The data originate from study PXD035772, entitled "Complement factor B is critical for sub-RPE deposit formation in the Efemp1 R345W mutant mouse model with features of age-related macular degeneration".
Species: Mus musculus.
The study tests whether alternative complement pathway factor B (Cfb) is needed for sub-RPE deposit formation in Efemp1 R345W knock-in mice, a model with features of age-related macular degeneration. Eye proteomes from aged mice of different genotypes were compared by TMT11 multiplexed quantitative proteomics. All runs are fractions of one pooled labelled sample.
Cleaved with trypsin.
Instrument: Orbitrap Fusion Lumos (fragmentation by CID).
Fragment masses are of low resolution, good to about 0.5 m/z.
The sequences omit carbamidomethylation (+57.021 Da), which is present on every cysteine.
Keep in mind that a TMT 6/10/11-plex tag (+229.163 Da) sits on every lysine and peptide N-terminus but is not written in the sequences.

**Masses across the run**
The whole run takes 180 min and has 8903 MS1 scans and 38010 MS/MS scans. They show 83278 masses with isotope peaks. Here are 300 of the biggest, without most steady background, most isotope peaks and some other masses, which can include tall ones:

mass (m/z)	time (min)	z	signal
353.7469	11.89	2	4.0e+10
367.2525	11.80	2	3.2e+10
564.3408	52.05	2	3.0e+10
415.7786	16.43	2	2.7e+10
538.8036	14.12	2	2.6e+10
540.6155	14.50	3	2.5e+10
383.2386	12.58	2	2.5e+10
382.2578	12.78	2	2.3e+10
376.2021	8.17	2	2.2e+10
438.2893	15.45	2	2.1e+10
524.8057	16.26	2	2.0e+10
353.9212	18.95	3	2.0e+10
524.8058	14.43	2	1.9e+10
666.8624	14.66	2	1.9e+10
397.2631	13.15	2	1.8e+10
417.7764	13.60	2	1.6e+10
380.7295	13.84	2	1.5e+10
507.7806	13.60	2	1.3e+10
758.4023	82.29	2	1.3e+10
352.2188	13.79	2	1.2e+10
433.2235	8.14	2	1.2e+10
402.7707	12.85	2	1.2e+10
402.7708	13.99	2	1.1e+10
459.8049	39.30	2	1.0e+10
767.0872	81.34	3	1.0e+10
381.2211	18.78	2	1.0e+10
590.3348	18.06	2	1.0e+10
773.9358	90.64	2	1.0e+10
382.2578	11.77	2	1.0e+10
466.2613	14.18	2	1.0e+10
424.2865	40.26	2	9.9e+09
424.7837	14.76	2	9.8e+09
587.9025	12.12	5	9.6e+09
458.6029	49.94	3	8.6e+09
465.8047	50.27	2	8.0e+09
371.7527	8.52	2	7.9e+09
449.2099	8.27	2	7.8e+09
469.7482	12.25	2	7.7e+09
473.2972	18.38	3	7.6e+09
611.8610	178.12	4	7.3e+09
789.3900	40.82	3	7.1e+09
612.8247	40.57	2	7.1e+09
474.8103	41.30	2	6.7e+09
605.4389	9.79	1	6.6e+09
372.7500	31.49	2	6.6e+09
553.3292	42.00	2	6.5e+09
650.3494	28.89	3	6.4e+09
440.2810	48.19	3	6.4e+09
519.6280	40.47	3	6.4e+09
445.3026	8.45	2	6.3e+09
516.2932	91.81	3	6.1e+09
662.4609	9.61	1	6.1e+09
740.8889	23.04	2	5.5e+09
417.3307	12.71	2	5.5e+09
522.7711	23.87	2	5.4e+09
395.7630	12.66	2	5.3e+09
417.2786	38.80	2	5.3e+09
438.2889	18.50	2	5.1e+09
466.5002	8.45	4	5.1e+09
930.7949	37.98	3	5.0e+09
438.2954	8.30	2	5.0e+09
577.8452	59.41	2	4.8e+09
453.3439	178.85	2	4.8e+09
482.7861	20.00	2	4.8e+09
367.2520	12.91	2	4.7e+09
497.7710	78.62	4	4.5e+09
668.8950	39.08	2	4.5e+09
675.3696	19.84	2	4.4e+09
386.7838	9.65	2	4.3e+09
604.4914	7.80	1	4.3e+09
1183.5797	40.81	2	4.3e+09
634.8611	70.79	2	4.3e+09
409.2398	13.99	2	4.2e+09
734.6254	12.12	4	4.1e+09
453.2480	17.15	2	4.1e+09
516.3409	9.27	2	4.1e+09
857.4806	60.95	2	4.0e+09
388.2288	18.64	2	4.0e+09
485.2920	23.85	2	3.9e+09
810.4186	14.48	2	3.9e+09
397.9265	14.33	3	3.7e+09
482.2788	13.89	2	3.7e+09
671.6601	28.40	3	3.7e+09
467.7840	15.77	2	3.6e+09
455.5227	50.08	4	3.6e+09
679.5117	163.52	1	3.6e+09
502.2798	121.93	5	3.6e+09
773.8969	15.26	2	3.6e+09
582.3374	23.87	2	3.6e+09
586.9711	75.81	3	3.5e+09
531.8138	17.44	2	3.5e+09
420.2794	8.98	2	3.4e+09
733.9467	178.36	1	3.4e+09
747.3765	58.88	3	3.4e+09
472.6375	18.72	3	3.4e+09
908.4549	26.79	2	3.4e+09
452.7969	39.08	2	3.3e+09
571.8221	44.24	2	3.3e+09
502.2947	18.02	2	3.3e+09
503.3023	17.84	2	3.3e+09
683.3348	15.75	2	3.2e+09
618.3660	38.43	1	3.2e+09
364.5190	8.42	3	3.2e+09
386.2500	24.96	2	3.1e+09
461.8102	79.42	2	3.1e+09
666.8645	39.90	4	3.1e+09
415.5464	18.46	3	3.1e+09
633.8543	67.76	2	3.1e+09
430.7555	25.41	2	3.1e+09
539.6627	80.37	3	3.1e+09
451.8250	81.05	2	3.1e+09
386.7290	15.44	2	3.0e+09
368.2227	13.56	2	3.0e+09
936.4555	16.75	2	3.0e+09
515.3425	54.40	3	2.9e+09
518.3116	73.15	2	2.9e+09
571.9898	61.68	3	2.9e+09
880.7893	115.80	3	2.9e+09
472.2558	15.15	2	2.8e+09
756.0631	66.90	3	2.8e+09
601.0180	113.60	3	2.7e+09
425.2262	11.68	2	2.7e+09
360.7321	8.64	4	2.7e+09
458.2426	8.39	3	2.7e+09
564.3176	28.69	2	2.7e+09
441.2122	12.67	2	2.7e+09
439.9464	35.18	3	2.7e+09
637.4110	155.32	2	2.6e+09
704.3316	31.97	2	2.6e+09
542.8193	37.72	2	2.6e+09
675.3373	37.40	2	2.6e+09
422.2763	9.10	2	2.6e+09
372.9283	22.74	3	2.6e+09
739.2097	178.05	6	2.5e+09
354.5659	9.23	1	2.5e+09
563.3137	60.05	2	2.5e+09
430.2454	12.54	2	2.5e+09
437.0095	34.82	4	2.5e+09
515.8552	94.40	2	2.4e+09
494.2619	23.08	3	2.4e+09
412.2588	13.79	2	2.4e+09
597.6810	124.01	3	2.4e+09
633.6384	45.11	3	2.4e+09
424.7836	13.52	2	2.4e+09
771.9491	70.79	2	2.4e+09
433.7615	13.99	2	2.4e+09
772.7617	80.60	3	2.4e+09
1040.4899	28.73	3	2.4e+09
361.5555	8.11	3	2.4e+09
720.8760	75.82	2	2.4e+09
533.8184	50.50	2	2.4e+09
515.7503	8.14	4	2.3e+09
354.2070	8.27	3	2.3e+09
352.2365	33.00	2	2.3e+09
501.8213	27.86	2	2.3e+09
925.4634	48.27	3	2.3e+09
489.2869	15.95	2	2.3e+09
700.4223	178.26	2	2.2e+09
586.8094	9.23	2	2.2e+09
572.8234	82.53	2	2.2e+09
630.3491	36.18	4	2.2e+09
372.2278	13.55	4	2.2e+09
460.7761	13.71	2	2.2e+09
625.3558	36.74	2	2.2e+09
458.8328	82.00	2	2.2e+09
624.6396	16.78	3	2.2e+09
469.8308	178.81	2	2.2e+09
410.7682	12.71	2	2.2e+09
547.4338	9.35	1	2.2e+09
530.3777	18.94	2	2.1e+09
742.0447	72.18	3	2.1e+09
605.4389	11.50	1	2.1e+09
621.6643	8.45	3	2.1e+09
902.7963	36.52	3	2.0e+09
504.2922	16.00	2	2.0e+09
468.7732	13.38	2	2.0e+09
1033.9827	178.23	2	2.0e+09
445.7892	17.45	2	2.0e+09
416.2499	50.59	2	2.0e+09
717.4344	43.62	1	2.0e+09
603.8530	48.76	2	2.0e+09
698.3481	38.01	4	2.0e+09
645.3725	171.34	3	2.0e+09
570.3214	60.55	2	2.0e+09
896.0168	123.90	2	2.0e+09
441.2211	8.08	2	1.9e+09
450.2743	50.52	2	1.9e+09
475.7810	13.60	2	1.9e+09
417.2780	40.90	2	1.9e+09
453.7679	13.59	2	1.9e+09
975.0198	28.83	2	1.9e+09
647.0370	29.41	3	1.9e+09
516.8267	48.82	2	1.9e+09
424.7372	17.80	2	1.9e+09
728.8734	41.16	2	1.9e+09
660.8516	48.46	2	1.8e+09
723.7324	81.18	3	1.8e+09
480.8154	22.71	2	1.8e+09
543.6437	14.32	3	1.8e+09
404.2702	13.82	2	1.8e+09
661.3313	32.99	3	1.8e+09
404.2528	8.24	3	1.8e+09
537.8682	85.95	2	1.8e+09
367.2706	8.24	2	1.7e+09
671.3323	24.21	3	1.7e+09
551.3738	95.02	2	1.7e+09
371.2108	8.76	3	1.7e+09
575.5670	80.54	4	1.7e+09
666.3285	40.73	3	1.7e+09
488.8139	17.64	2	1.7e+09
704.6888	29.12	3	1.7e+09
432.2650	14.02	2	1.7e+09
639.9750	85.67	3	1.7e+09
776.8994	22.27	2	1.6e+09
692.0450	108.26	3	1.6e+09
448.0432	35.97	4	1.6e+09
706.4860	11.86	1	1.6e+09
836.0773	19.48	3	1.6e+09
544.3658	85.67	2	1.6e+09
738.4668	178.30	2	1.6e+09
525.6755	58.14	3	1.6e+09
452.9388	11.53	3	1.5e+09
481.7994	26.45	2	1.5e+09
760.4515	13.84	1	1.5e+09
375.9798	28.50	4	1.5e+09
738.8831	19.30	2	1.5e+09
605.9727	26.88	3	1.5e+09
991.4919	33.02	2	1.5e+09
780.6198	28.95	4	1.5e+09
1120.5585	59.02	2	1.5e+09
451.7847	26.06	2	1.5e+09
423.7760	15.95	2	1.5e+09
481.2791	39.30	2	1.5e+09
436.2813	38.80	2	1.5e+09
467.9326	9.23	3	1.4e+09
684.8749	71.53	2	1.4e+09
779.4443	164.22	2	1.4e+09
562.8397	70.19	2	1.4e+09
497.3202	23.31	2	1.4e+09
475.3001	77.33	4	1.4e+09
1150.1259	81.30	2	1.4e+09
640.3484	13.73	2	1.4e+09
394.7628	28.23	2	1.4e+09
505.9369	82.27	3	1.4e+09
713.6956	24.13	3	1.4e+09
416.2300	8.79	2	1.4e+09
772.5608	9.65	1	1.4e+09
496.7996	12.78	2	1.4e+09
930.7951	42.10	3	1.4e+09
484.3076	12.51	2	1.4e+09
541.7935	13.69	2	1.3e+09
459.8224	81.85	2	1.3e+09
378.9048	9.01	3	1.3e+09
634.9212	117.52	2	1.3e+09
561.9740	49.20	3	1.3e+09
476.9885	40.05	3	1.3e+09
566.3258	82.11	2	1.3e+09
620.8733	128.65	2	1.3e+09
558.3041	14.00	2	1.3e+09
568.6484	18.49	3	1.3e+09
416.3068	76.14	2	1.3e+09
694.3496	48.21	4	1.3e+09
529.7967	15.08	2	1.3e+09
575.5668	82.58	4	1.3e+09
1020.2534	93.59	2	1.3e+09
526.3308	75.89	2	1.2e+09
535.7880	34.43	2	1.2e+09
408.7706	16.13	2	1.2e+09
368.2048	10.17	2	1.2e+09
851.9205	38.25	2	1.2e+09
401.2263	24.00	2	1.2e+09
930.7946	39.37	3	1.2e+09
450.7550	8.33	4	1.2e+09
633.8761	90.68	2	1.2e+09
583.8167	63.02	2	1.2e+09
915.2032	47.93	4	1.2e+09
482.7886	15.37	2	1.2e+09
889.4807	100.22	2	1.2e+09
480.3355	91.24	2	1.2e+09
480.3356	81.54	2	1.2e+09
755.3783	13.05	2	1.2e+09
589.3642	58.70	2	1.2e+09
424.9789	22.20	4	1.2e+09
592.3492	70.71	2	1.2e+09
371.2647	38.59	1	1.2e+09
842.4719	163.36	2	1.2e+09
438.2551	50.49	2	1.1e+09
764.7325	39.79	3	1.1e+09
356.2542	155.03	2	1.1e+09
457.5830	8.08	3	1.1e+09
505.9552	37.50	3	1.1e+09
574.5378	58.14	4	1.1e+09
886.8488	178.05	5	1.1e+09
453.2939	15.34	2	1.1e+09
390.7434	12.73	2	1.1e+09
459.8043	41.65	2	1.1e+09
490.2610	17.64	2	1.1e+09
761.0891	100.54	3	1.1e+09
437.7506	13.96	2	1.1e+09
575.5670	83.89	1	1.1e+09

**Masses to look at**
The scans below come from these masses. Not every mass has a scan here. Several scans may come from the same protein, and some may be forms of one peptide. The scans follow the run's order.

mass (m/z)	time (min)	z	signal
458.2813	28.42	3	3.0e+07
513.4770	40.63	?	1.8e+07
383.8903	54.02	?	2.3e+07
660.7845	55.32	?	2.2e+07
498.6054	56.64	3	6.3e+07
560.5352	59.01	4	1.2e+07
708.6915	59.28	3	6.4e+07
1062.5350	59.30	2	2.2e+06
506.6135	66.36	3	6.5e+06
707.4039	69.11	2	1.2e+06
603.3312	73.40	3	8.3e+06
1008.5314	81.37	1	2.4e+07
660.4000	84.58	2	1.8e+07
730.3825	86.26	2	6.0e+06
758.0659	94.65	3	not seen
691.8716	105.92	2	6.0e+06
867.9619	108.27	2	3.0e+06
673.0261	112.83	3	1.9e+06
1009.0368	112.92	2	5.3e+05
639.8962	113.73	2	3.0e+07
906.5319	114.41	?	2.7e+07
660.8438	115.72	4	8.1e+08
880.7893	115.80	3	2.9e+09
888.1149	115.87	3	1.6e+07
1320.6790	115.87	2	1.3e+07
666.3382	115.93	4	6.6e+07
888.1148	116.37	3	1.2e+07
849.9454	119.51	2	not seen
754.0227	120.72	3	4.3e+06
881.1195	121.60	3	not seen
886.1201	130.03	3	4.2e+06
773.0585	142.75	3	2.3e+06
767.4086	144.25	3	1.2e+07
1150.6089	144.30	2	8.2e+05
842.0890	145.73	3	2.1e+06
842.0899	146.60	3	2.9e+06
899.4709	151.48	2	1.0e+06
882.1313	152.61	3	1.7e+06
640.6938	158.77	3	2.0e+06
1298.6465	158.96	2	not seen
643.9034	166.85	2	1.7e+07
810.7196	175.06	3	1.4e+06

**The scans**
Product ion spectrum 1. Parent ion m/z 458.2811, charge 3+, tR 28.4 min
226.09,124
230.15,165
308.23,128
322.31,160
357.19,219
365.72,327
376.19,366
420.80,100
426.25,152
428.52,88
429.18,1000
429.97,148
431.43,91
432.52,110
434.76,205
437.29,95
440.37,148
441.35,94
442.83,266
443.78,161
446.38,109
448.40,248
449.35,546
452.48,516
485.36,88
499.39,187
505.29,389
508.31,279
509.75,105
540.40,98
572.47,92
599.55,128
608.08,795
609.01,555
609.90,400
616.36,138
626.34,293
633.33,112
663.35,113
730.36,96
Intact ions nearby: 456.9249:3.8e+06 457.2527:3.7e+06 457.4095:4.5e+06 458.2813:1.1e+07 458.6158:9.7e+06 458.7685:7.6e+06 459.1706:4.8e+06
Possible sequences:
* RGLSPQEK, firm
Ion assignments:
- y1, 376.19
- y2, 505.29
- y3, 633.33
- y4, 730.36
- y4++, 365.72
- b4++, 322.31
- b6++, 434.76
- b7++, 499.39
- prec-H2O+++, 452.48

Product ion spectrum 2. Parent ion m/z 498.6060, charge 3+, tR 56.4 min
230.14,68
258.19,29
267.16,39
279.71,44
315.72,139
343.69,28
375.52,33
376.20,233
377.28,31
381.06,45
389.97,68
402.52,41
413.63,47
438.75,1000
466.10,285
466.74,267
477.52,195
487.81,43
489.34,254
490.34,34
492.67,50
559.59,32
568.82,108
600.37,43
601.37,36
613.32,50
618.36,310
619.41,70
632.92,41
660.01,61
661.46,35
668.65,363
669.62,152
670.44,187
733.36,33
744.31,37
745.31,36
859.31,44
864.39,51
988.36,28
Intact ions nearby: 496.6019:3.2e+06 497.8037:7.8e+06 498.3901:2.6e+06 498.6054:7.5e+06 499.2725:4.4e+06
Possible sequences:
* ERDMDELK, firm
Ion assignments:
- y1, 376.20
- y2, 489.34
- y3, 618.36
- y4, 733.36
- y5, 864.39
- b2++, 258.19
- b3++, 315.72
- b4++, 381.06
- b5++, 438.75
- y3-H2O, 600.37
- b3-NH3, 613.32
- b4-NH3, 744.31
- prec-H2O+++, 492.67
- y1 isotope, 377.28
- y3 isotope, 619.41

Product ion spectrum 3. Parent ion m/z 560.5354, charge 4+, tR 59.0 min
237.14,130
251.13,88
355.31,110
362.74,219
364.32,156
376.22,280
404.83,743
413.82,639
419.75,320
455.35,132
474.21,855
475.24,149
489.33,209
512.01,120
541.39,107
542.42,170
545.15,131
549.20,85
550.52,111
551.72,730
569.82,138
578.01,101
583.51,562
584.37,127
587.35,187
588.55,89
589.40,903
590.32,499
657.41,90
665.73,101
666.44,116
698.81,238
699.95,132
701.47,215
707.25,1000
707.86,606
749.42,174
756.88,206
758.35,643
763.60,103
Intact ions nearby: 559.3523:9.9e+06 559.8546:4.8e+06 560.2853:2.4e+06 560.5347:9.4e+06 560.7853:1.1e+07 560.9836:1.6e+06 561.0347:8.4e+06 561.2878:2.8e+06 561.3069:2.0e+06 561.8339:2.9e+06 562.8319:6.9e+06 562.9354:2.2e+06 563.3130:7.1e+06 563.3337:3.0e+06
Possible sequences:
* EDLHNANDCDVHTLK, firm
Ion assignments:
- y1, 376.22
- y2, 489.33
- y4++, 364.32
- y5++, 413.82
- y9++, 665.73
- y10++, 701.47
- y11++, 758.35
- y13+++, 589.40
- b2, 474.21
- b3, 587.35
- b4++, 362.74
- b5++, 419.75
- b6++, 455.35
- b8++, 569.82
- b10++, 707.25
- b11++, 756.88
- y7++ or y12+++, 551.72
- b2 isotope, 475.24

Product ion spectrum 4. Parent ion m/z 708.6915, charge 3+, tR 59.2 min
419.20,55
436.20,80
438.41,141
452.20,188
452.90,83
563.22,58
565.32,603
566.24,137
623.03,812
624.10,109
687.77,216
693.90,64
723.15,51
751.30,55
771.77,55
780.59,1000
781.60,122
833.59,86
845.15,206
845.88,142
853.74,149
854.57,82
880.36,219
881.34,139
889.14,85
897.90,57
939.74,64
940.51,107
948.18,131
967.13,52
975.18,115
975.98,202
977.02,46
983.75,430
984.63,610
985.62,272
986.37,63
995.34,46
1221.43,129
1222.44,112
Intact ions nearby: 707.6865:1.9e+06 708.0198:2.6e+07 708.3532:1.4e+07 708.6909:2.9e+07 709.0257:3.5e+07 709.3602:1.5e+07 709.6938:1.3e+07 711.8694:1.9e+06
Possible sequences:
* TQSKPEDEADEW(kyn)AR, good
Ion assignments:
- y3, 436.20
- y4, 565.32
- y6, 751.30
- y7, 880.36
- y8, 995.34
- y9++, 563.22
- y10, 1221.43
- y12++, 833.59
- y13++, 897.90
- b4++, 452.20
- b7++, 623.03
- b8++, 687.77
- b9++, 723.15
- b10++, 780.59
- b11++, 845.15
- b13++, 975.98
- y3-NH3, 419.20
- y4 isotope, 566.24
- y7 isotope, 881.34
- y10 isotope, 1222.44

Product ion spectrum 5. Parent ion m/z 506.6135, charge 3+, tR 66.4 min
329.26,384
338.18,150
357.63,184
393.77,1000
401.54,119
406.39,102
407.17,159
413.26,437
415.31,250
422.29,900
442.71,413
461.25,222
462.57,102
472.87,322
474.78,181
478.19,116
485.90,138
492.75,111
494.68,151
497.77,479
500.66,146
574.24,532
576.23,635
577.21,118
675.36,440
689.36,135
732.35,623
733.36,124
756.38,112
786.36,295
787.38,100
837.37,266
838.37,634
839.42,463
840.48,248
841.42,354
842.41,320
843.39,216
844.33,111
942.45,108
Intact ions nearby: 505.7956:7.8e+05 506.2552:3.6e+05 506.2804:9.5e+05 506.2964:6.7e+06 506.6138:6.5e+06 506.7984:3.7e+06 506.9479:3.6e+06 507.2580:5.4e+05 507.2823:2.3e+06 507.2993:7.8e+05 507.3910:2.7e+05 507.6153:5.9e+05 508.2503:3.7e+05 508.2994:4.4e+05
Possible sequences:
* SGSITGPLYTHR, firm
Ion assignments:
- y3, 413.26
- y4, 576.23
- y5, 689.36
- y6, 786.36
- y6++, 393.77
- y7++, 422.29
- y8++, 472.87
- b3, 461.25
- b4, 574.24
- b5, 675.36
- b6, 732.35
- b7++, 415.31
- b8, 942.45
- b6-H2O++, 357.63
- b7-H2O++, 406.39
- prec-H2O+++, 500.66
- y4 isotope, 577.21
- b6 isotope, 733.36
- y6 isotope, 787.38

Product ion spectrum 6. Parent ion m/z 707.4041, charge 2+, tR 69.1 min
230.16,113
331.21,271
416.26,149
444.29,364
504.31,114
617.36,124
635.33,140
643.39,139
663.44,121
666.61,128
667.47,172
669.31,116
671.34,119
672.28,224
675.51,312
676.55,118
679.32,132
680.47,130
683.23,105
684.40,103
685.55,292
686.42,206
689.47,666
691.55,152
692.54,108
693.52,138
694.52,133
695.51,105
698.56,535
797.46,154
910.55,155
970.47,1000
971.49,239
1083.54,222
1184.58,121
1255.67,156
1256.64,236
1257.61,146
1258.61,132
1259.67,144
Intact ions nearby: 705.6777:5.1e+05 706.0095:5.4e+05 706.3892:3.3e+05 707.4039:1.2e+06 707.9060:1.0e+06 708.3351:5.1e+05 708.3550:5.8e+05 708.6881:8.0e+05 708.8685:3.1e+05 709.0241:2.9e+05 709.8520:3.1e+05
Possible sequences:
* TLPQQLGGQSR, firm
Ion assignments:
- y5, 504.31
- y6, 617.36
- y9, 970.47
- y10, 1083.54
- b1, 331.21
- b2, 444.29
- b4, 669.31
- b5, 797.46
- b6, 910.55
- a2, 416.26
- prec-H2O++, 698.56
- y9 isotope, 971.49

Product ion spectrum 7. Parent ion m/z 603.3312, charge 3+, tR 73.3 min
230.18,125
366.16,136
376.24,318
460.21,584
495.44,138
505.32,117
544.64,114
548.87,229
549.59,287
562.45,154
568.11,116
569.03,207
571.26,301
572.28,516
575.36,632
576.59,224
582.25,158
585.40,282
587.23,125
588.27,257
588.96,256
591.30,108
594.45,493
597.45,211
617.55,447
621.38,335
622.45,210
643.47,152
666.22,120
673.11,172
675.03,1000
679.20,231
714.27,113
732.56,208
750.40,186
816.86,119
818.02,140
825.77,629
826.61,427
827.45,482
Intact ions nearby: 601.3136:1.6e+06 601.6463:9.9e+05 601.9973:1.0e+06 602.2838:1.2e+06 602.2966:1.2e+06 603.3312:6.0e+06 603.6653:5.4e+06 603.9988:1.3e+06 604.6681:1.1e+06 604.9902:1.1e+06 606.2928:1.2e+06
Possible sequences:
* DDDRITLEGSTK, firm
Ion assignments:
- y1, 376.24
- y4, 621.38
- y5, 750.40
- y9++, 617.55
- y10++, 675.03
- y11++, 732.56
- b2, 460.21
- b3, 575.36
- b4++, 366.16
- b8++, 594.45
- b4-NH3, 714.27
- b8-H2O++, 585.40
- prec-H2O+++, 597.45

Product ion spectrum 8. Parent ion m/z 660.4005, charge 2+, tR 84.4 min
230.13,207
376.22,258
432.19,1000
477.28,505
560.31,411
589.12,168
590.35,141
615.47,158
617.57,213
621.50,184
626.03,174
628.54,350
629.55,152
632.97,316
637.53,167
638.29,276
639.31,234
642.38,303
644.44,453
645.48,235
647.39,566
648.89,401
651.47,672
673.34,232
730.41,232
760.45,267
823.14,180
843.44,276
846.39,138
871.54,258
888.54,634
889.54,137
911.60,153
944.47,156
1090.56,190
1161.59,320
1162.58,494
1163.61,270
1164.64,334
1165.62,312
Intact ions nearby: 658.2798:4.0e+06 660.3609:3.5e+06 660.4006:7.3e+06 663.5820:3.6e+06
Possible sequences:
* SDQLGITK, firm
Ion assignments:
- y1, 376.22
- y2, 477.28
- y3, 590.35
- y4, 647.39
- y5, 760.45
- y6, 888.54
- b2, 432.19
- b3, 560.31
- b4, 673.34
- b5, 730.41
- b6, 843.44
- b7, 944.47
- y6-NH3, 871.54
- prec-H2O++, 651.47
- y6 isotope, 889.54

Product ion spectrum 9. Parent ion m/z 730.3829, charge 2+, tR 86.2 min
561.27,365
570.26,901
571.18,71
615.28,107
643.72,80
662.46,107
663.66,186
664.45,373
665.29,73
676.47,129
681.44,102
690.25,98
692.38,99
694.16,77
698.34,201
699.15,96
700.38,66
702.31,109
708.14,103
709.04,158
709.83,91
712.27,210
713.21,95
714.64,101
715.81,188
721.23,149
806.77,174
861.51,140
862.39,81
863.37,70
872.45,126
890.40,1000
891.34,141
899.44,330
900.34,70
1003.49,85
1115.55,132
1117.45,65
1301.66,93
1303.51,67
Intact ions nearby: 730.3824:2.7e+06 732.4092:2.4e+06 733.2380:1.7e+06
Possible sequences:
* DTDTLDLGGPAR, firm
Ion assignments:
- y6, 570.26
- y9, 899.44
- y11, 1115.55
- b3, 561.27
- b6, 890.40
- b7, 1003.49
- b9, 1117.45
- b6-H2O, 872.45
- prec-H2O++, 721.23
- y6 isotope, 571.18
- b6 isotope, 891.34
- y9 isotope, 900.34

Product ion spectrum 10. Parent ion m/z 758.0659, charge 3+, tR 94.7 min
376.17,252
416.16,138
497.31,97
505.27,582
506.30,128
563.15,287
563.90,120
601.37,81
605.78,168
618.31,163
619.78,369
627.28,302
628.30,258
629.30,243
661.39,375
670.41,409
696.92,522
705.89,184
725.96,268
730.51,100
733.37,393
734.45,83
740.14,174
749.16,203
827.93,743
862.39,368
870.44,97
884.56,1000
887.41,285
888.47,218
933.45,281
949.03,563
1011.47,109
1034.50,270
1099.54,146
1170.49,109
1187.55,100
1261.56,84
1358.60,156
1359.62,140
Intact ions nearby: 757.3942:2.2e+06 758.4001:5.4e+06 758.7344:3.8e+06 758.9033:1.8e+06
Possible sequences:
* HQDQSSVGGLTAEDIEK, firm
Ion assignments:
- y1, 376.17
- y2, 505.27
- y3, 618.31
- y4, 733.37
- y5, 862.39
- y6, 933.45
- y7, 1034.50
- y10, 1261.56
- b7, 1011.47
- b9++, 563.15
- b10++, 619.78
- b11++, 670.41
- b12++, 705.89
- b14++, 827.93
- b15++, 884.56
- b16++, 949.03
- y3-NH3, 601.37
- y9-NH3, 1187.55
- b11-H2O++, 661.39
- b12-H2O++, 696.92
- y4 isotope, 734.45

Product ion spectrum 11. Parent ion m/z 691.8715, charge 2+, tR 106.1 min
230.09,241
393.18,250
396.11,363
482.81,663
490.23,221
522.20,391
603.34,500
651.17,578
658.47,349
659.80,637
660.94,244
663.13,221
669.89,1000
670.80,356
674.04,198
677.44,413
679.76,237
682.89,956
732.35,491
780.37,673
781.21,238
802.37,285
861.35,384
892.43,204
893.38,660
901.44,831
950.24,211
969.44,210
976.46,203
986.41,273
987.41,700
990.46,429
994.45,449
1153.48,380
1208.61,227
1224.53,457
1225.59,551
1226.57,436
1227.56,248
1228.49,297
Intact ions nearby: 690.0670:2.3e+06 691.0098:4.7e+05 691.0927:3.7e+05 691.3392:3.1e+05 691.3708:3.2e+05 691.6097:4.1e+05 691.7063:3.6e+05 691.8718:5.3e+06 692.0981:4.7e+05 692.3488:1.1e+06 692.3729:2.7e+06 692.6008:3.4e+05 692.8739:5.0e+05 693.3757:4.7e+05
Possible sequences:
* YEEELTLTR, firm
Ion assignments:
- y4, 490.23
- y5, 603.34
- y6, 732.35
- y7, 861.35
- y8, 990.46
- b1, 393.18
- b2, 522.20
- b3, 651.17
- b4, 780.37
- b5, 893.38
- b6, 994.45
- b8, 1208.61
- b6-H2O, 976.46
- prec-H2O++, 682.89
- b4 isotope, 781.21

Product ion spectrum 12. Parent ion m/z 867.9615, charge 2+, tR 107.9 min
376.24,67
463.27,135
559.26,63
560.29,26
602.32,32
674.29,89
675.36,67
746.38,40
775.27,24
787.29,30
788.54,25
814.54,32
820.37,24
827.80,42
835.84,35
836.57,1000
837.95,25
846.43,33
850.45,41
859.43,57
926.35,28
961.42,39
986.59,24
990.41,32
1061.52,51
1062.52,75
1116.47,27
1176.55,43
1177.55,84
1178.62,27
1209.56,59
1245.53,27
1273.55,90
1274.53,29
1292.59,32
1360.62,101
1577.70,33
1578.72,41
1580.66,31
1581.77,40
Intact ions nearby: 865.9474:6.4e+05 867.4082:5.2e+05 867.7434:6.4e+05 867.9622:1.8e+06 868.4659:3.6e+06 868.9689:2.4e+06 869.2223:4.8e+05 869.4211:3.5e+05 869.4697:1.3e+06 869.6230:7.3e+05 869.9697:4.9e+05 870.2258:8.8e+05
Possible sequences:
* TLDDLQAEEDK, firm
Ion assignments:
- y1, 376.24
- y5, 820.37
- y7, 1061.52
- y8, 1176.55
- b3, 559.26
- b4, 674.29
- b5, 787.29
- b7, 986.59
- y3-H2O, 602.32
- y9-H2O, 1273.55
- b3 isotope, 560.29

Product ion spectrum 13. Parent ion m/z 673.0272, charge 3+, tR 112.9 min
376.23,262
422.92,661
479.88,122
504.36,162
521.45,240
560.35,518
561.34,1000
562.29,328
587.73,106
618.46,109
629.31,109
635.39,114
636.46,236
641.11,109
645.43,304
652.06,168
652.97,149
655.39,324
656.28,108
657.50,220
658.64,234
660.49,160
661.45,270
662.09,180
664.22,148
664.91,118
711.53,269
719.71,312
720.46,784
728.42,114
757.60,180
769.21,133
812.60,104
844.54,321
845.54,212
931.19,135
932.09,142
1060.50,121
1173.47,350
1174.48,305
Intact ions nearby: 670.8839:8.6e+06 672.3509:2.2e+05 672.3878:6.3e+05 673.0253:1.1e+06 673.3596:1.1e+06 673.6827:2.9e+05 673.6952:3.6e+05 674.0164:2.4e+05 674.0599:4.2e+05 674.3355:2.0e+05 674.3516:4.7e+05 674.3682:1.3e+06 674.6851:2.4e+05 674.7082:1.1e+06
Possible sequences:
* SYLSESYNPSVGQK, good
Ion assignments:
- y1, 376.23
- y2, 504.36
- y3, 561.34
- y4, 660.49
- y6, 844.54
- y6++, 422.92
- y7++, 479.88
- b8, 1173.47
- b8++, 587.73
- b12++, 757.60
- b7-H2O++, 521.45
- b13-H2O++, 812.60
- y3 isotope, 562.29
- y6 isotope, 845.54
- b8 isotope, 1174.48

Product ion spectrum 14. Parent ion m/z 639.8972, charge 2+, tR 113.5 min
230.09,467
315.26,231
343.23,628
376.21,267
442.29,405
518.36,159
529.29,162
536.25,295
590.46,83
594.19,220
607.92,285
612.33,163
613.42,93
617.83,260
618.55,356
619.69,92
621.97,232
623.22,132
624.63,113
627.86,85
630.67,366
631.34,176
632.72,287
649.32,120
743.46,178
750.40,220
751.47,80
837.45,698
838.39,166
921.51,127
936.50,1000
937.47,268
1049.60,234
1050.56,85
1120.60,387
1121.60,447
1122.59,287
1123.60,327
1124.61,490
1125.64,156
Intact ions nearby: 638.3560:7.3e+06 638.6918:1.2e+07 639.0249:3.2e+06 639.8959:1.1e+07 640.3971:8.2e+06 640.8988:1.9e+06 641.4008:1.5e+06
Possible sequences:
* IVSTLCK, firm
Ion assignments:
- y1, 376.21
- y2, 536.25
- y3, 649.32
- y4, 750.40
- y5, 837.45
- y6, 936.50
- b1, 343.23
- b2, 442.29
- b3, 529.29
- b5, 743.46
- y2-H2O, 518.36
- b4-H2O, 612.33
- a1, 315.26
- prec-H2O++, 630.67
- y4 isotope, 751.47
- y5 isotope, 838.39
- y6 isotope, 937.47

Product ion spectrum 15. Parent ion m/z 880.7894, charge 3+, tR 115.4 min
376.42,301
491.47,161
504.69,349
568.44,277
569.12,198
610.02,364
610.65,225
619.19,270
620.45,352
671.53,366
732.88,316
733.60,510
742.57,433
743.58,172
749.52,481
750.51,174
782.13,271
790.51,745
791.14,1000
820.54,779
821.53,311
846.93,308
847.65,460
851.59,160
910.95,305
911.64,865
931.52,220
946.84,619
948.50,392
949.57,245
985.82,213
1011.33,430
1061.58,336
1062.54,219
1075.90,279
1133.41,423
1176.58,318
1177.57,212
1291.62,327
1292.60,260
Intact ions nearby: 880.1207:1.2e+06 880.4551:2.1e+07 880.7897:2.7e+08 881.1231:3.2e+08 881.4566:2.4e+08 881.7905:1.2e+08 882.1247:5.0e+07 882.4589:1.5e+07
Compared with scan 12, this peptide measures about 905.44 Da heavier. Recurring here: that scan's y1, y5, y7 and y8.
Possible sequences:
* ALQEAHQQTLDDLQAEEDK, firm
Ion assignments:
- y1, 376.42
- y2, 491.47
- y3, 620.45
- y4, 749.52
- y5, 820.54
- y6, 948.50
- y7, 1061.58
- y8, 1176.58
- y9, 1291.62
- y15++, 985.82
- b4, 671.53
- b5, 742.57
- b7++, 504.69
- b8++, 568.44
- b9++, 619.19
- b11++, 732.88
- b12++, 790.51
- b13++, 846.93
- b14++, 910.95
- b15++, 946.84
- b16++, 1011.33
- b17++, 1075.90
- b18++, 1133.41
- y6-NH3, 931.52
- a6, 851.59
- b5 isotope, 743.58
- y4 isotope, 750.51
- y5 isotope, 821.53
- y6 isotope, 949.57
- y7 isotope, 1062.54
- y8 isotope, 1177.57
- y9 isotope, 1292.60

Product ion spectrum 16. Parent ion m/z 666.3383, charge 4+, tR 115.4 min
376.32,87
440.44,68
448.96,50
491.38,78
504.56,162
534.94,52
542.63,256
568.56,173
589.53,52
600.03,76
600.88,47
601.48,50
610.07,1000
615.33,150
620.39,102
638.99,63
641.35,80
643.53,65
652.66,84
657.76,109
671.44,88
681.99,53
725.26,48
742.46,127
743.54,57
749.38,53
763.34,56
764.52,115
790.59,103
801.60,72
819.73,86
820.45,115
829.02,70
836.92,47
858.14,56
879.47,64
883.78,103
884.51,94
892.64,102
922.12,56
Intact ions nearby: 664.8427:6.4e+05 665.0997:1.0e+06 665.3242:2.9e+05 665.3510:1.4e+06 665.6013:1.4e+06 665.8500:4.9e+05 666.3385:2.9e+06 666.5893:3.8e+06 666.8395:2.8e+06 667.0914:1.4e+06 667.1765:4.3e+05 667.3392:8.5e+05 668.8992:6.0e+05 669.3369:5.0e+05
Against scan 15, this peptide measures about 21.98 Da heavier. Shared peaks include that scan's b5, b7++, b8++, y1, y2, y3, y4 and y5. Moved by the same mass, divided by the ion's charge: that scan's b12++ to 801.60, b13++ to 858.14, b14++ to 922.12.
Possible sequences:
* ALQEAHQQTLDDLQAEEDK + a sodium ion in place of a proton (+21.982 Da) (site open), good
Ion assignments:
- y1, 376.32
- y2, 491.38
- y3, 620.39
- y4, 749.38
- y5, 820.45
- y8++, 600.03
- y9++, 657.76
- y11++, 764.52
- y13++, 892.64
- y14+++, 641.35
- b4, 671.44
- b5, 742.46
- b6, 879.47
- b6++, 440.44
- b7++, 504.56
- b8++, 568.56
- b12++, 801.60
- b13++, 858.14
- b14++, 922.12
- b9-H2O++, 610.07
- b5 isotope, 743.54

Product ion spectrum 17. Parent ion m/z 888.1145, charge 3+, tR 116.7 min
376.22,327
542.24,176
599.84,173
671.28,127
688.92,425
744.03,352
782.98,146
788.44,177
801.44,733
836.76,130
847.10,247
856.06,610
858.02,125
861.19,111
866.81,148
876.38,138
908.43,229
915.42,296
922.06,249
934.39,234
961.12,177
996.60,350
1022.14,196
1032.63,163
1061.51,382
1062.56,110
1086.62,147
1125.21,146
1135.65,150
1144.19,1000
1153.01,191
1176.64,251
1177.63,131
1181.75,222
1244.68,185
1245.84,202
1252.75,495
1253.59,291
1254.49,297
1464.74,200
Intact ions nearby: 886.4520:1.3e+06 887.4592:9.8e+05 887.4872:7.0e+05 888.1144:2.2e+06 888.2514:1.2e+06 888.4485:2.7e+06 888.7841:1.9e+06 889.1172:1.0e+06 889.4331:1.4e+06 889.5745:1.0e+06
The same neutral mass as scan 16, in a different charge state. A modification may sit on another residue here, which would move the fragments between the two sites. Shared peaks include scan 16's b4, b12++, b13++, b14++ and y1.
Possible sequences:
* ALQEAHQQTLDDLQAEEDK with a sodium ion in place of a proton (+21.982 Da) (unlocalised), good
Ion assignments:
- y1, 376.22
- y7, 1061.51
- y8, 1176.64
- y14++, 961.12
- y15++, 996.60
- y17++, 1125.21
- y18++, 1181.75
- b3, 542.24
- b4, 671.28
- b8, 1135.65
- b11++, 744.03
- b12++, 801.44
- b13++, 858.02
- b14++, 922.06
- b16++, 1022.14
- b17++, 1086.62
- b18++, 1144.19
- y7 isotope, 1062.56
- y8 isotope, 1177.63

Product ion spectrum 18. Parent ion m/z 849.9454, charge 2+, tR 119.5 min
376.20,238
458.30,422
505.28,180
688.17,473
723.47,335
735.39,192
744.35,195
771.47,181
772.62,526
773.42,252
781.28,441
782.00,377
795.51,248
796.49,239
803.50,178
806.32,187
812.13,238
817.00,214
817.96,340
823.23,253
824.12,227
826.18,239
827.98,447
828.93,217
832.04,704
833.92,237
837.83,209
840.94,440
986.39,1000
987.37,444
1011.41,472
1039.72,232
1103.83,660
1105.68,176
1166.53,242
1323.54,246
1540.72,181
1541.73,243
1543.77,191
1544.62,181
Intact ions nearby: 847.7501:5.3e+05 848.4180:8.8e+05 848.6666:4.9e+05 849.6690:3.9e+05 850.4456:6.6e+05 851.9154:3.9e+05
Possible sequences:
* LETDFETEEK, good
Ion assignments:
- y1, 376.20
- y2, 505.28
- y4, 735.39
- y6, 1011.41
- b4, 688.17
- b9, 1323.54
- a8, 1166.53
- prec-H2O++, 840.94

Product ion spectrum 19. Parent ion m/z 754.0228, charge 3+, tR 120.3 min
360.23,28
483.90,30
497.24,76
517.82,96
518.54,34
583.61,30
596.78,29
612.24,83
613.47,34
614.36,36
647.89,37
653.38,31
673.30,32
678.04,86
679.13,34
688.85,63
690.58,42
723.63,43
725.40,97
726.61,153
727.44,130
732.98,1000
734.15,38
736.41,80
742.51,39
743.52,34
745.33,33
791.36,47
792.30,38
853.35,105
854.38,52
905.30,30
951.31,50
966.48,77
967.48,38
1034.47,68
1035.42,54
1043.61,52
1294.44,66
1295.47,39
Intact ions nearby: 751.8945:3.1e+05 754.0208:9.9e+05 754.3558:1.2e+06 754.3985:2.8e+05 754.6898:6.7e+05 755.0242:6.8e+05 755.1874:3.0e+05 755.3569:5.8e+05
Possible sequences:
* M(ox)EGDLNEMEIQLN(deam)HANR, good
Ion assignments:
- y3, 360.23
- y4, 497.24
- y5, 612.24
- y6, 725.40
- y7, 853.35
- y8, 966.48
- y8++, 483.90
- b5, 791.36
- b6, 905.30
- b7, 1034.47
- b7++, 517.82
- b9, 1294.44
- b9++, 647.89
- b16++, 1043.61
- y12-H2O++ or y12-NH3++, 726.61
- y7 isotope, 854.38
- y8 isotope, 967.48
- b7 isotope, 1035.42
- b9 isotope, 1295.47

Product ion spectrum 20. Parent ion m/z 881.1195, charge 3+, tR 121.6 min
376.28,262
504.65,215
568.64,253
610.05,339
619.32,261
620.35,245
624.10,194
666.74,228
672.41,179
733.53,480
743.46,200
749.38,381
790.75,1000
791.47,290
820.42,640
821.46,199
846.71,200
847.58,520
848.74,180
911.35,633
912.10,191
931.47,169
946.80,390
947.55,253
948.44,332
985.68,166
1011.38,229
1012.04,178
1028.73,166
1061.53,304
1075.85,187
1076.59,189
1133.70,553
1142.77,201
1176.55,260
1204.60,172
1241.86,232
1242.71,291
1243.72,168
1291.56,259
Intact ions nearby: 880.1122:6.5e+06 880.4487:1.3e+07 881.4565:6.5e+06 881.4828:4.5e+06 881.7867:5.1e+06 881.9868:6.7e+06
Compared with scan 15, this peptide measures about 0.99 Da heavier. Recurring here: scan 15's y3, y4, y5, y6, y7, y8, y9 and y15++.
Possible sequences:
* ALQ(deam)EAHQQTLDDLQAEEDK, good
Ion assignments:
- y1, 376.28
- y3, 620.35
- y4, 749.38
- y5, 820.42
- y6, 948.44
- y7, 1061.53
- y8, 1176.55
- y9, 1291.56
- y15++, 985.68
- b4, 672.41
- b5, 743.46
- b7++, 504.65
- b9++, 619.32
- b11++, 733.53
- b12++, 790.75
- b13++, 847.58
- b14++, 911.35
- b15++, 946.80
- b16++, 1011.38
- b17++, 1075.85
- b18++, 1133.70
- y6-NH3, 931.47
- y5 isotope, 821.46

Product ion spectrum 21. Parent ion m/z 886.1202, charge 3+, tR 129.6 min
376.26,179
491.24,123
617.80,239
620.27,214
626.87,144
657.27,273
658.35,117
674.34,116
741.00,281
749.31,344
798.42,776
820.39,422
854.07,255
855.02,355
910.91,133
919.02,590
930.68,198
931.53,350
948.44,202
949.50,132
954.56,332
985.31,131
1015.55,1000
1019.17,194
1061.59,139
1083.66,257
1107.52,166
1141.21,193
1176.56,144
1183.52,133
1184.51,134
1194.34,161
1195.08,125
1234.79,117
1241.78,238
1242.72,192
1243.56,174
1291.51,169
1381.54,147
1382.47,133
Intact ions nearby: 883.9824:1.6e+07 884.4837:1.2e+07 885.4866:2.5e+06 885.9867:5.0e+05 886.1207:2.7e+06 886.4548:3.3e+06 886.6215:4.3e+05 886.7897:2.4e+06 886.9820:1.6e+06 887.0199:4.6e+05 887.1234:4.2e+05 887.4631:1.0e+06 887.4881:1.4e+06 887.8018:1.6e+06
Relative to scan 15, this peptide measures about 15.99 Da heavier. Recurring here: scan 15's y2, y3, y4, y5, y6, y7, y8 and y9. Shifted by that mass, divided by the ion's charge: that scan's b9++ to 626.87, b11++ to 741.00, b12++ to 798.42, b13++ to 855.02, b14++ to 919.02.
Possible sequences:
* ALQEAH(ox)QQTLDDLQAEEDK, tentative
Ion assignments:
- y1, 376.26
- y2, 491.24
- y3, 620.27
- y4, 749.31
- y5, 820.39
- y6, 948.44
- y7, 1061.59
- y8, 1176.56
- y9, 1291.51
- b9++, 626.87
- b11++, 741.00
- b12++, 798.42
- b13++, 855.02
- b14++, 919.02
- b15++, 954.56
- b16++, 1019.17
- b17++, 1083.66
- b18++, 1141.21
- b9-H2O++, 617.80
- b10-H2O++, 674.34
- y6 isotope, 949.50

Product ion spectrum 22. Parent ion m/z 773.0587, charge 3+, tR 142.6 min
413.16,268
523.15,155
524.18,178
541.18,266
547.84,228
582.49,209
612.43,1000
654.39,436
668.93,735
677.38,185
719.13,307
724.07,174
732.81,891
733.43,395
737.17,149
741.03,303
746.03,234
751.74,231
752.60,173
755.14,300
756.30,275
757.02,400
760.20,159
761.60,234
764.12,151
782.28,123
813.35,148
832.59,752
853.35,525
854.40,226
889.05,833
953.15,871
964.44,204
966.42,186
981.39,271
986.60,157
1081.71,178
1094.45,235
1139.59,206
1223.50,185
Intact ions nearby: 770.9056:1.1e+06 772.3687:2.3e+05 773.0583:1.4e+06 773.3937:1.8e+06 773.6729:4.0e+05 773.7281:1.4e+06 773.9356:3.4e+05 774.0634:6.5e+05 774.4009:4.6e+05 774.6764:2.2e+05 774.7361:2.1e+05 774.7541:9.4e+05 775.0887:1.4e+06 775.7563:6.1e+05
Possible sequences:
* LHDEEIQELQAQIQEQH, firm
Ion assignments:
- y3, 413.16
- y4, 541.18
- y5, 654.39
- y6, 782.28
- y8, 981.39
- b6, 966.42
- b9++, 668.93
- b12++, 832.59
- b13++, 889.05
- b14++, 953.15
- b16++, 1081.71
- y4-H2O, 523.15
- y4-NH3, 524.18
- y9++ or b7++, 547.84
- y10++ or b8++, 612.43
- y12++ or b10++, 732.81
- y7 or b5, 853.35
- y9 or b7, 1094.45
- y10 or b8, 1223.50

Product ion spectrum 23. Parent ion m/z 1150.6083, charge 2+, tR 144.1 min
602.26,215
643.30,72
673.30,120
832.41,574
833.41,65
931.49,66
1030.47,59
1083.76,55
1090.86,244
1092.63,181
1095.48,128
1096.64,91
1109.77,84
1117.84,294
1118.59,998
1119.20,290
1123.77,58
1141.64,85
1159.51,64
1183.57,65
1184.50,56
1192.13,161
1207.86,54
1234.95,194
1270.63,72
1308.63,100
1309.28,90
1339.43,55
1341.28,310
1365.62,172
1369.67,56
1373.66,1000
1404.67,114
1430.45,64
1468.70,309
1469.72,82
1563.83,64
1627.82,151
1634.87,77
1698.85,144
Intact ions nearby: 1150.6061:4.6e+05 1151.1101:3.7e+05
Possible sequences:
* QEDAPM(ox)IEPLVPEETK, good
Ion assignments:
- y5, 832.41
- y6, 931.49
- y8, 1141.64
- y9, 1270.63
- y12, 1627.82
- y13, 1698.85
- b3, 602.26
- b4, 673.30
- b7, 1030.47
- b8, 1159.51
- b10, 1369.67
- b11, 1468.70
- y5 isotope, 833.41
- b11 isotope, 1469.72

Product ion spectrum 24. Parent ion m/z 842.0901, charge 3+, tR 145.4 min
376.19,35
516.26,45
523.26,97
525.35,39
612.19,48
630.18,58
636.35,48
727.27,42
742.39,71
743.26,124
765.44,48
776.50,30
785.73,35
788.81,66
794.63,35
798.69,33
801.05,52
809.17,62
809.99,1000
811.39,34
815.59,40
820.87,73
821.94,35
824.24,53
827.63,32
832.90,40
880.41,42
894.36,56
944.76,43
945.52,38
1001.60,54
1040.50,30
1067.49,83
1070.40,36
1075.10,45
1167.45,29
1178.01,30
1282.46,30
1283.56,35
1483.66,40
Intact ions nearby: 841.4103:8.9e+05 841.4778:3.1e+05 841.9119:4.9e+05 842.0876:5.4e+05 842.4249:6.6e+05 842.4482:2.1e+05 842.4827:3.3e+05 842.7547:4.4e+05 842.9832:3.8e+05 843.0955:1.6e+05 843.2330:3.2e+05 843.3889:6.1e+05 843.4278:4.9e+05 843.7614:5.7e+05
Possible sequences:
* DSGPPPSTVSEAEFEEIM(ox)K, good
Ion assignments:
- y1, 376.19
- y2, 523.26
- y3, 636.35
- y4, 765.44
- y5, 894.36
- b9, 1067.49
- b11, 1283.56
- b13, 1483.66
- b13++, 742.39
- b15++, 880.41
- b17++, 1001.60
- b18++, 1075.10
- b9-H2O++, 525.35

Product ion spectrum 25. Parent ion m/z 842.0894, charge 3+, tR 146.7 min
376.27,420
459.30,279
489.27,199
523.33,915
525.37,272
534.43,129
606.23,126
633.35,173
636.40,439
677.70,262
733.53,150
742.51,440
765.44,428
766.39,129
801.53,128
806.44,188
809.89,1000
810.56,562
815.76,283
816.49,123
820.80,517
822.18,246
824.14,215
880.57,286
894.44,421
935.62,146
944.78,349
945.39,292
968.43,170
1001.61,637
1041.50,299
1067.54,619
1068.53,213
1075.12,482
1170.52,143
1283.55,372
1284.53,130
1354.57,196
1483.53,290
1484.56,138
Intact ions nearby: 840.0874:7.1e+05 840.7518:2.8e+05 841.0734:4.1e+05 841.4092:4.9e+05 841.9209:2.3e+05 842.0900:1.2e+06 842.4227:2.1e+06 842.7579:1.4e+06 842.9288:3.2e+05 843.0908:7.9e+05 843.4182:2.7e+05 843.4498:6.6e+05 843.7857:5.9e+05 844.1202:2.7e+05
Same precursor as scan 24. Recurring here: that scan's b15++, b17++, b18++, y1, y2, y3, y4 and y5.
Possible sequences:
* DSGPPPSTVSEAEFEEIM(ox)K, firm
Ion assignments:
- y1, 376.27
- y2, 523.33
- y3, 636.40
- y4, 765.44
- y5, 894.44
- y6, 1041.50
- y7, 1170.52
- b3, 489.27
- b8, 968.43
- b9, 1067.54
- b9++, 534.43
- b11, 1283.55
- b12, 1354.57
- b13++, 742.51
- b14++, 815.76
- b15++, 880.57
- b16++, 944.78
- b17++, 1001.61
- b18++, 1075.12
- b9-H2O++, 525.37
- b11-H2O++, 633.35
- b13-H2O++, 733.53
- y4 isotope, 766.39
- b9 isotope, 1068.53
- b11 isotope, 1284.53

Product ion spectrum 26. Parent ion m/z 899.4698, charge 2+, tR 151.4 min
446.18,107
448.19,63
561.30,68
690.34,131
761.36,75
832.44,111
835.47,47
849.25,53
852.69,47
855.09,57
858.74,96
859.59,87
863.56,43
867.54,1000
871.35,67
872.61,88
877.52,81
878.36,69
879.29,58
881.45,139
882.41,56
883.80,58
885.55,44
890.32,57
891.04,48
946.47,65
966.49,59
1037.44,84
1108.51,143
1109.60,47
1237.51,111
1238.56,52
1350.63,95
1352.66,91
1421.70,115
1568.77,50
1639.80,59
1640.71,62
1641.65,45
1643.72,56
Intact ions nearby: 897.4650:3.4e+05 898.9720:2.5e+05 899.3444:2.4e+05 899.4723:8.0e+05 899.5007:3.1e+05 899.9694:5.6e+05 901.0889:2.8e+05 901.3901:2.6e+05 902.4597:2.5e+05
Possible sequences:
* FALEAANYQDTIGR, firm
Ion assignments:
- y4, 446.18
- y8, 966.49
- y9, 1037.44
- y10, 1108.51
- y11, 1237.51
- y12, 1350.63
- y13, 1421.70
- b2, 448.19
- b4, 690.34
- b5, 761.36
- b6, 832.44
- b7, 946.47
- b10, 1352.66
- y7-NH3, 835.47
- prec-H2O++, 890.32
- y11 isotope, 1238.56

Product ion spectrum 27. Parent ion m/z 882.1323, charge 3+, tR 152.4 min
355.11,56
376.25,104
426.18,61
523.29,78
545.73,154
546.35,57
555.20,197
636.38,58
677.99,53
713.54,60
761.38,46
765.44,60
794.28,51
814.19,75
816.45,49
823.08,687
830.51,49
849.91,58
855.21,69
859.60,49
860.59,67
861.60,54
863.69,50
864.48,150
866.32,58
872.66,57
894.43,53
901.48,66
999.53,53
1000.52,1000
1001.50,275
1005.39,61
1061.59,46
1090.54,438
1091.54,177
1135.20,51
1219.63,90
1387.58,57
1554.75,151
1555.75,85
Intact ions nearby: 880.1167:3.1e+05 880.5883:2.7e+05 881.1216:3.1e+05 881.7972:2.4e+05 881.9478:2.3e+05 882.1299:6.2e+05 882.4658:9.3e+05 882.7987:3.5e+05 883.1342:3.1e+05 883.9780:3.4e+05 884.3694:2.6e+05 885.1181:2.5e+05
Possible sequences:
* LAETQEVPQEAEPVEELM(ox)K, firm
Ion assignments:
- y1, 376.25
- y2, 523.29
- y3, 636.38
- y4, 765.44
- y5, 894.43
- y7, 1090.54
- y7++, 545.73
- y8, 1219.63
- y12++, 823.08
- y13++, 872.66
- b6, 901.48
- b7, 1000.52
- b10++, 677.99
- b11++, 713.54
- b12, 1554.75
- b17++, 1061.59
- b18++, 1135.20
- b7 isotope, 1001.50
- y7 isotope, 1091.54
- b12 isotope, 1555.75

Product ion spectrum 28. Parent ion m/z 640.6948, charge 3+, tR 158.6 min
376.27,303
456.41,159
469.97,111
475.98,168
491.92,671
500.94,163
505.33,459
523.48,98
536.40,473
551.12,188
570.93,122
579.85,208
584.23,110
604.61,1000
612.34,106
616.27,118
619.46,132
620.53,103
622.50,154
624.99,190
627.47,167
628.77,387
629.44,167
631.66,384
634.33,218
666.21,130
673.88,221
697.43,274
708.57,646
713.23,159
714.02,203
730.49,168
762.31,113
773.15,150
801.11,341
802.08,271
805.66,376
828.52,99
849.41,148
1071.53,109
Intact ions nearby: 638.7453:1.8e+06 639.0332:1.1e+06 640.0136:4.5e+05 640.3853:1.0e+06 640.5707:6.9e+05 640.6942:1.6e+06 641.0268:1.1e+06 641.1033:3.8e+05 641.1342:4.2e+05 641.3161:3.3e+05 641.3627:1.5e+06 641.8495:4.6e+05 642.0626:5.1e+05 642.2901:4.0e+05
Possible sequences:
* VDLASLTAASQEEK, firm
Ion assignments:
- y1, 376.27
- y2, 505.33
- y3, 634.33
- y4, 762.31
- y5, 849.41
- b6, 828.52
- b8++, 500.94
- b9, 1071.53
- b9++, 536.40
- b10++, 579.85
- b12++, 708.57
- b13++, 773.15
- y3-H2O, 616.27
- b5-H2O, 697.43
- b7-H2O++, 456.41
- b8-H2O++, 491.92
- b10-H2O++, 570.93

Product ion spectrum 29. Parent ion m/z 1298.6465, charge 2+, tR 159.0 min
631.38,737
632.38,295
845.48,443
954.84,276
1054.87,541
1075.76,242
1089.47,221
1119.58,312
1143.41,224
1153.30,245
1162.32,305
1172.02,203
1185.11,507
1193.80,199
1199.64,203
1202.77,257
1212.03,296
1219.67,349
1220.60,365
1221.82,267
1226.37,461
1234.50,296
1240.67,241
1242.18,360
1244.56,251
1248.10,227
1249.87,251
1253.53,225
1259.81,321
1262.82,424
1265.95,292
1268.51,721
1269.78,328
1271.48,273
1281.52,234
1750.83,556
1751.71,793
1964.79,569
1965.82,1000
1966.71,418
Possible sequences:
* EEAESTLQSFRQDVDNASLAR selected as M+1, good
Ion assignments:
- y6, 631.38
- y8, 845.48
- y11, 1244.56
- y17++, 954.84
- y19++, 1054.87
- b13, 1750.83
- b15, 1964.79
- b17++, 1075.76
- a8, 1089.47
- y6 isotope, 632.38

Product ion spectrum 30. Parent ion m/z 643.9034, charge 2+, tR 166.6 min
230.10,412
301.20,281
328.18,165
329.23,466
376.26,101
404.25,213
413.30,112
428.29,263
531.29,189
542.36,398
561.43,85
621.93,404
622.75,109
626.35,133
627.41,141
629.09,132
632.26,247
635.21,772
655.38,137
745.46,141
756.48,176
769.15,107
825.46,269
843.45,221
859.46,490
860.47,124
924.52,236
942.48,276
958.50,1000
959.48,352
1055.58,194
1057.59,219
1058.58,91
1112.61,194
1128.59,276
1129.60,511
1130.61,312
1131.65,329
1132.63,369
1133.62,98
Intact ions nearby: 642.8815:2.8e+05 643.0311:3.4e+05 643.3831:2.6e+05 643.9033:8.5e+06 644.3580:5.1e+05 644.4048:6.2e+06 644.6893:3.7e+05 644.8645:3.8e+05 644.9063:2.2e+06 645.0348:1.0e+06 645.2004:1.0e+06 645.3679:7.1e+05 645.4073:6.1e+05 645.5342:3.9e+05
Possible sequences:
* VVNITSVLGR, firm
Ion assignments:
- y5, 531.29
- y6, 632.26
- y7, 745.46
- y8, 859.46
- y9, 958.50
- b1, 329.23
- b2, 428.29
- b3, 542.36
- b4, 655.38
- b5, 756.48
- b6, 843.45
- b7, 942.48
- b8, 1055.58
- b9, 1112.61
- y3-NH3, 328.18
- b6-H2O, 825.46
- b7-H2O, 924.52
- a1, 301.20
- a4, 627.41
- prec-H2O++, 635.21
- y8 isotope, 860.47
- y9 isotope, 959.48

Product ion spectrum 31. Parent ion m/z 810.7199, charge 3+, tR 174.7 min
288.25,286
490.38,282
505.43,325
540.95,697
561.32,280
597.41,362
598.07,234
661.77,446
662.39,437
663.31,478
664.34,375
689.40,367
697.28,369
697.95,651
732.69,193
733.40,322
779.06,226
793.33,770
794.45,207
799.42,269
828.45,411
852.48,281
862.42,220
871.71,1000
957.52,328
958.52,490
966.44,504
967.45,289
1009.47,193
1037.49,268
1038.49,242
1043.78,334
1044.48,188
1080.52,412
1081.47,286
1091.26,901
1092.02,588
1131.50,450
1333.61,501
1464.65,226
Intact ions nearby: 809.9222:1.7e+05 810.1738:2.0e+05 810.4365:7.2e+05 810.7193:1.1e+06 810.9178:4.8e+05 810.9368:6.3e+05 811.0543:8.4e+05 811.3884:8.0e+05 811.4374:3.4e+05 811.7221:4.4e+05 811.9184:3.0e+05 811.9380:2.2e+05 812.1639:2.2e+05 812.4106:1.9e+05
Relative to scan 26, this peptide measures about 632.21 Da heavier. Recurring here: scan 26's y8 and y9. Shifted by that mass: scan 26's b2 to 1080.52 (b7 here), b6 to 1464.65 (b11 here).
Possible sequences:
* EMEENFALEAANYQDTIGR, firm
Ion assignments:
- y5, 561.32
- y6, 689.40
- y7, 852.48
- y8, 966.44
- y9, 1037.49
- b2, 490.38
- b5, 862.42
- b6, 1009.47
- b7, 1080.52
- b9++, 661.77
- b10++, 697.28
- b11, 1464.65
- b11++, 732.69
- b13++, 871.71
- b16++, 1043.78
- b17-H2O++, 1091.26
- y8 isotope, 967.45
- b7 isotope, 1081.47

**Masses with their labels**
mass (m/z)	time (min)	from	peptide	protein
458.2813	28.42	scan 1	RGLSPQEK	Tns3
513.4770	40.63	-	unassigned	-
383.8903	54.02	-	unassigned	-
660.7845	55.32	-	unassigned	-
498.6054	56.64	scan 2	ERDMDELK	Atp1a1
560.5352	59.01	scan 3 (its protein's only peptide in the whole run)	EDLHNANDCDVHTLK	Srpk1 (rests on one peptide)
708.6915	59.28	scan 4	TQSKPEDEADEW(kyn)AR	Ldb3
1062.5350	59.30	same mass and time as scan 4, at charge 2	TQSKPEDEADEW(kyn)AR	Ldb3
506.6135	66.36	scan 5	SGSITGPLYTHR	Nefm
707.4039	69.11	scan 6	TLPQQLGGQSR	Agtpbp1
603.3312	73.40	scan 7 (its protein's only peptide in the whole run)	DDDRITLEGSTK	Scn4b (rests on one peptide)
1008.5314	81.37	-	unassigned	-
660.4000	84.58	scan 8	SDQLGITK	Mdm1
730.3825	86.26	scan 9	DTDTLDLGGPAR	Dhx16
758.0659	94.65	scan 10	HQDQSSVGGLTAEDIEK	Coq8a
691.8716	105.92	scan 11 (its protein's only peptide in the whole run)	YEEELTLTR	Nectin4 (rests on one peptide)
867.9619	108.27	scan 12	TLDDLQAEEDK	Myh4 (or a close relative)
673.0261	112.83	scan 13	SYLSESYNPSVGQK	Mdm1
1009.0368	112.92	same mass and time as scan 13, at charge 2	SYLSESYNPSVGQK	Mdm1
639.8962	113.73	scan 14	IVSTLCK	Coq8a
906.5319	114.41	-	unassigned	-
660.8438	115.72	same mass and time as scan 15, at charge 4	ALQEAHQQTLDDLQAEEDK	Myh4 (or a close relative)
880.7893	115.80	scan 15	ALQEAHQQTLDDLQAEEDK	Myh4 (or a close relative)
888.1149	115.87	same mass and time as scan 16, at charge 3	ALQEAHQQTLDDLQAEEDK and a sodium ion in place of a proton (+21.982 Da), position not fixed by the fragments	Myh4 (or a close relative)
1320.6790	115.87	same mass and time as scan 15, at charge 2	ALQEAHQQTLDDLQAEEDK	Myh4 (or a close relative)
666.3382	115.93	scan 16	ALQEAHQQTLDDLQAEEDK + a sodium ion in place of a proton (+21.982 Da) (site open)	Myh4 (or a close relative)
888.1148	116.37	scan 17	ALQEAHQQTLDDLQAEEDK and a sodium ion in place of a proton (+21.982 Da), position not fixed by the fragments	Myh4 (or a close relative)
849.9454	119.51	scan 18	LETDFETEEK	Zfyve16
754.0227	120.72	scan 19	M(ox)EGDLNEMEIQLN(deam)HANR	Myh4 (or a close relative)
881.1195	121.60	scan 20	ALQ(deam)EAHQQTLDDLQAEEDK	Myh4 (or a close relative)
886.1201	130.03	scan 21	ALQEAH(ox)QQTLDDLQAEEDK (uncertain)	Myh4 (or a close relative), if the peptide is right
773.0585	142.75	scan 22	LHDEEIQELQAQIQEQH	Vim
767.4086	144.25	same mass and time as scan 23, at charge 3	QEDAPM(ox)IEPLVPEETK	Epb41l3
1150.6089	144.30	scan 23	QEDAPM(ox)IEPLVPEETK	Epb41l3
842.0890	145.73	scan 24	DSGPPPSTVSEAEFEEIM(ox)K	Cpsf7
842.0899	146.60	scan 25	DSGPPPSTVSEAEFEEIM(ox)K	Cpsf7
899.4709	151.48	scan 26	FALEAANYQDTIGR	Vim
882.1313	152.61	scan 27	LAETQEVPQEAEPVEELM(ox)K	Akap12
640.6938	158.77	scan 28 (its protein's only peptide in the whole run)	VDLASLTAASQEEK	Ptpn13 (rests on one peptide)
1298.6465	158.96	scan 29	EEAESTLQSFRQDVDNASLAR selected as M+1	Vim
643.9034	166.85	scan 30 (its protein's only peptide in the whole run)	VVNITSVLGR	Rdh5 (rests on one peptide)
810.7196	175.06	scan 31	EMEENFALEAANYQDTIGR	Vim

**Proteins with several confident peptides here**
- Scans 8 and 13: 2 peptides of Nuclear protein MDM1 (Mdm1, Q9D067). These scans cover residues 20-33 and 41-48 of its 708 residues.
- Scans 10 and 14: 2 peptides of Atypical kinase COQ8A, mitochondrial (Coq8a, Q60936). These scans cover residues 161-177 and 260-266 of its 645 residues.
- Scans 12, 15, 16, 17, 19 and 20: 3 peptides of Myosin-4 (Myh4, Q5SX39). These scans cover residues 1002-1020 and 1622-1638 of its 1939 residues. Each could also come from a close relative. Scan 21 may belong here too.
- Scans 22, 26, 29 and 31: 4 peptides of Vimentin (Vim, P20152). These scans cover residues 197-217, 237-253 and 346-364 of its 466 residues.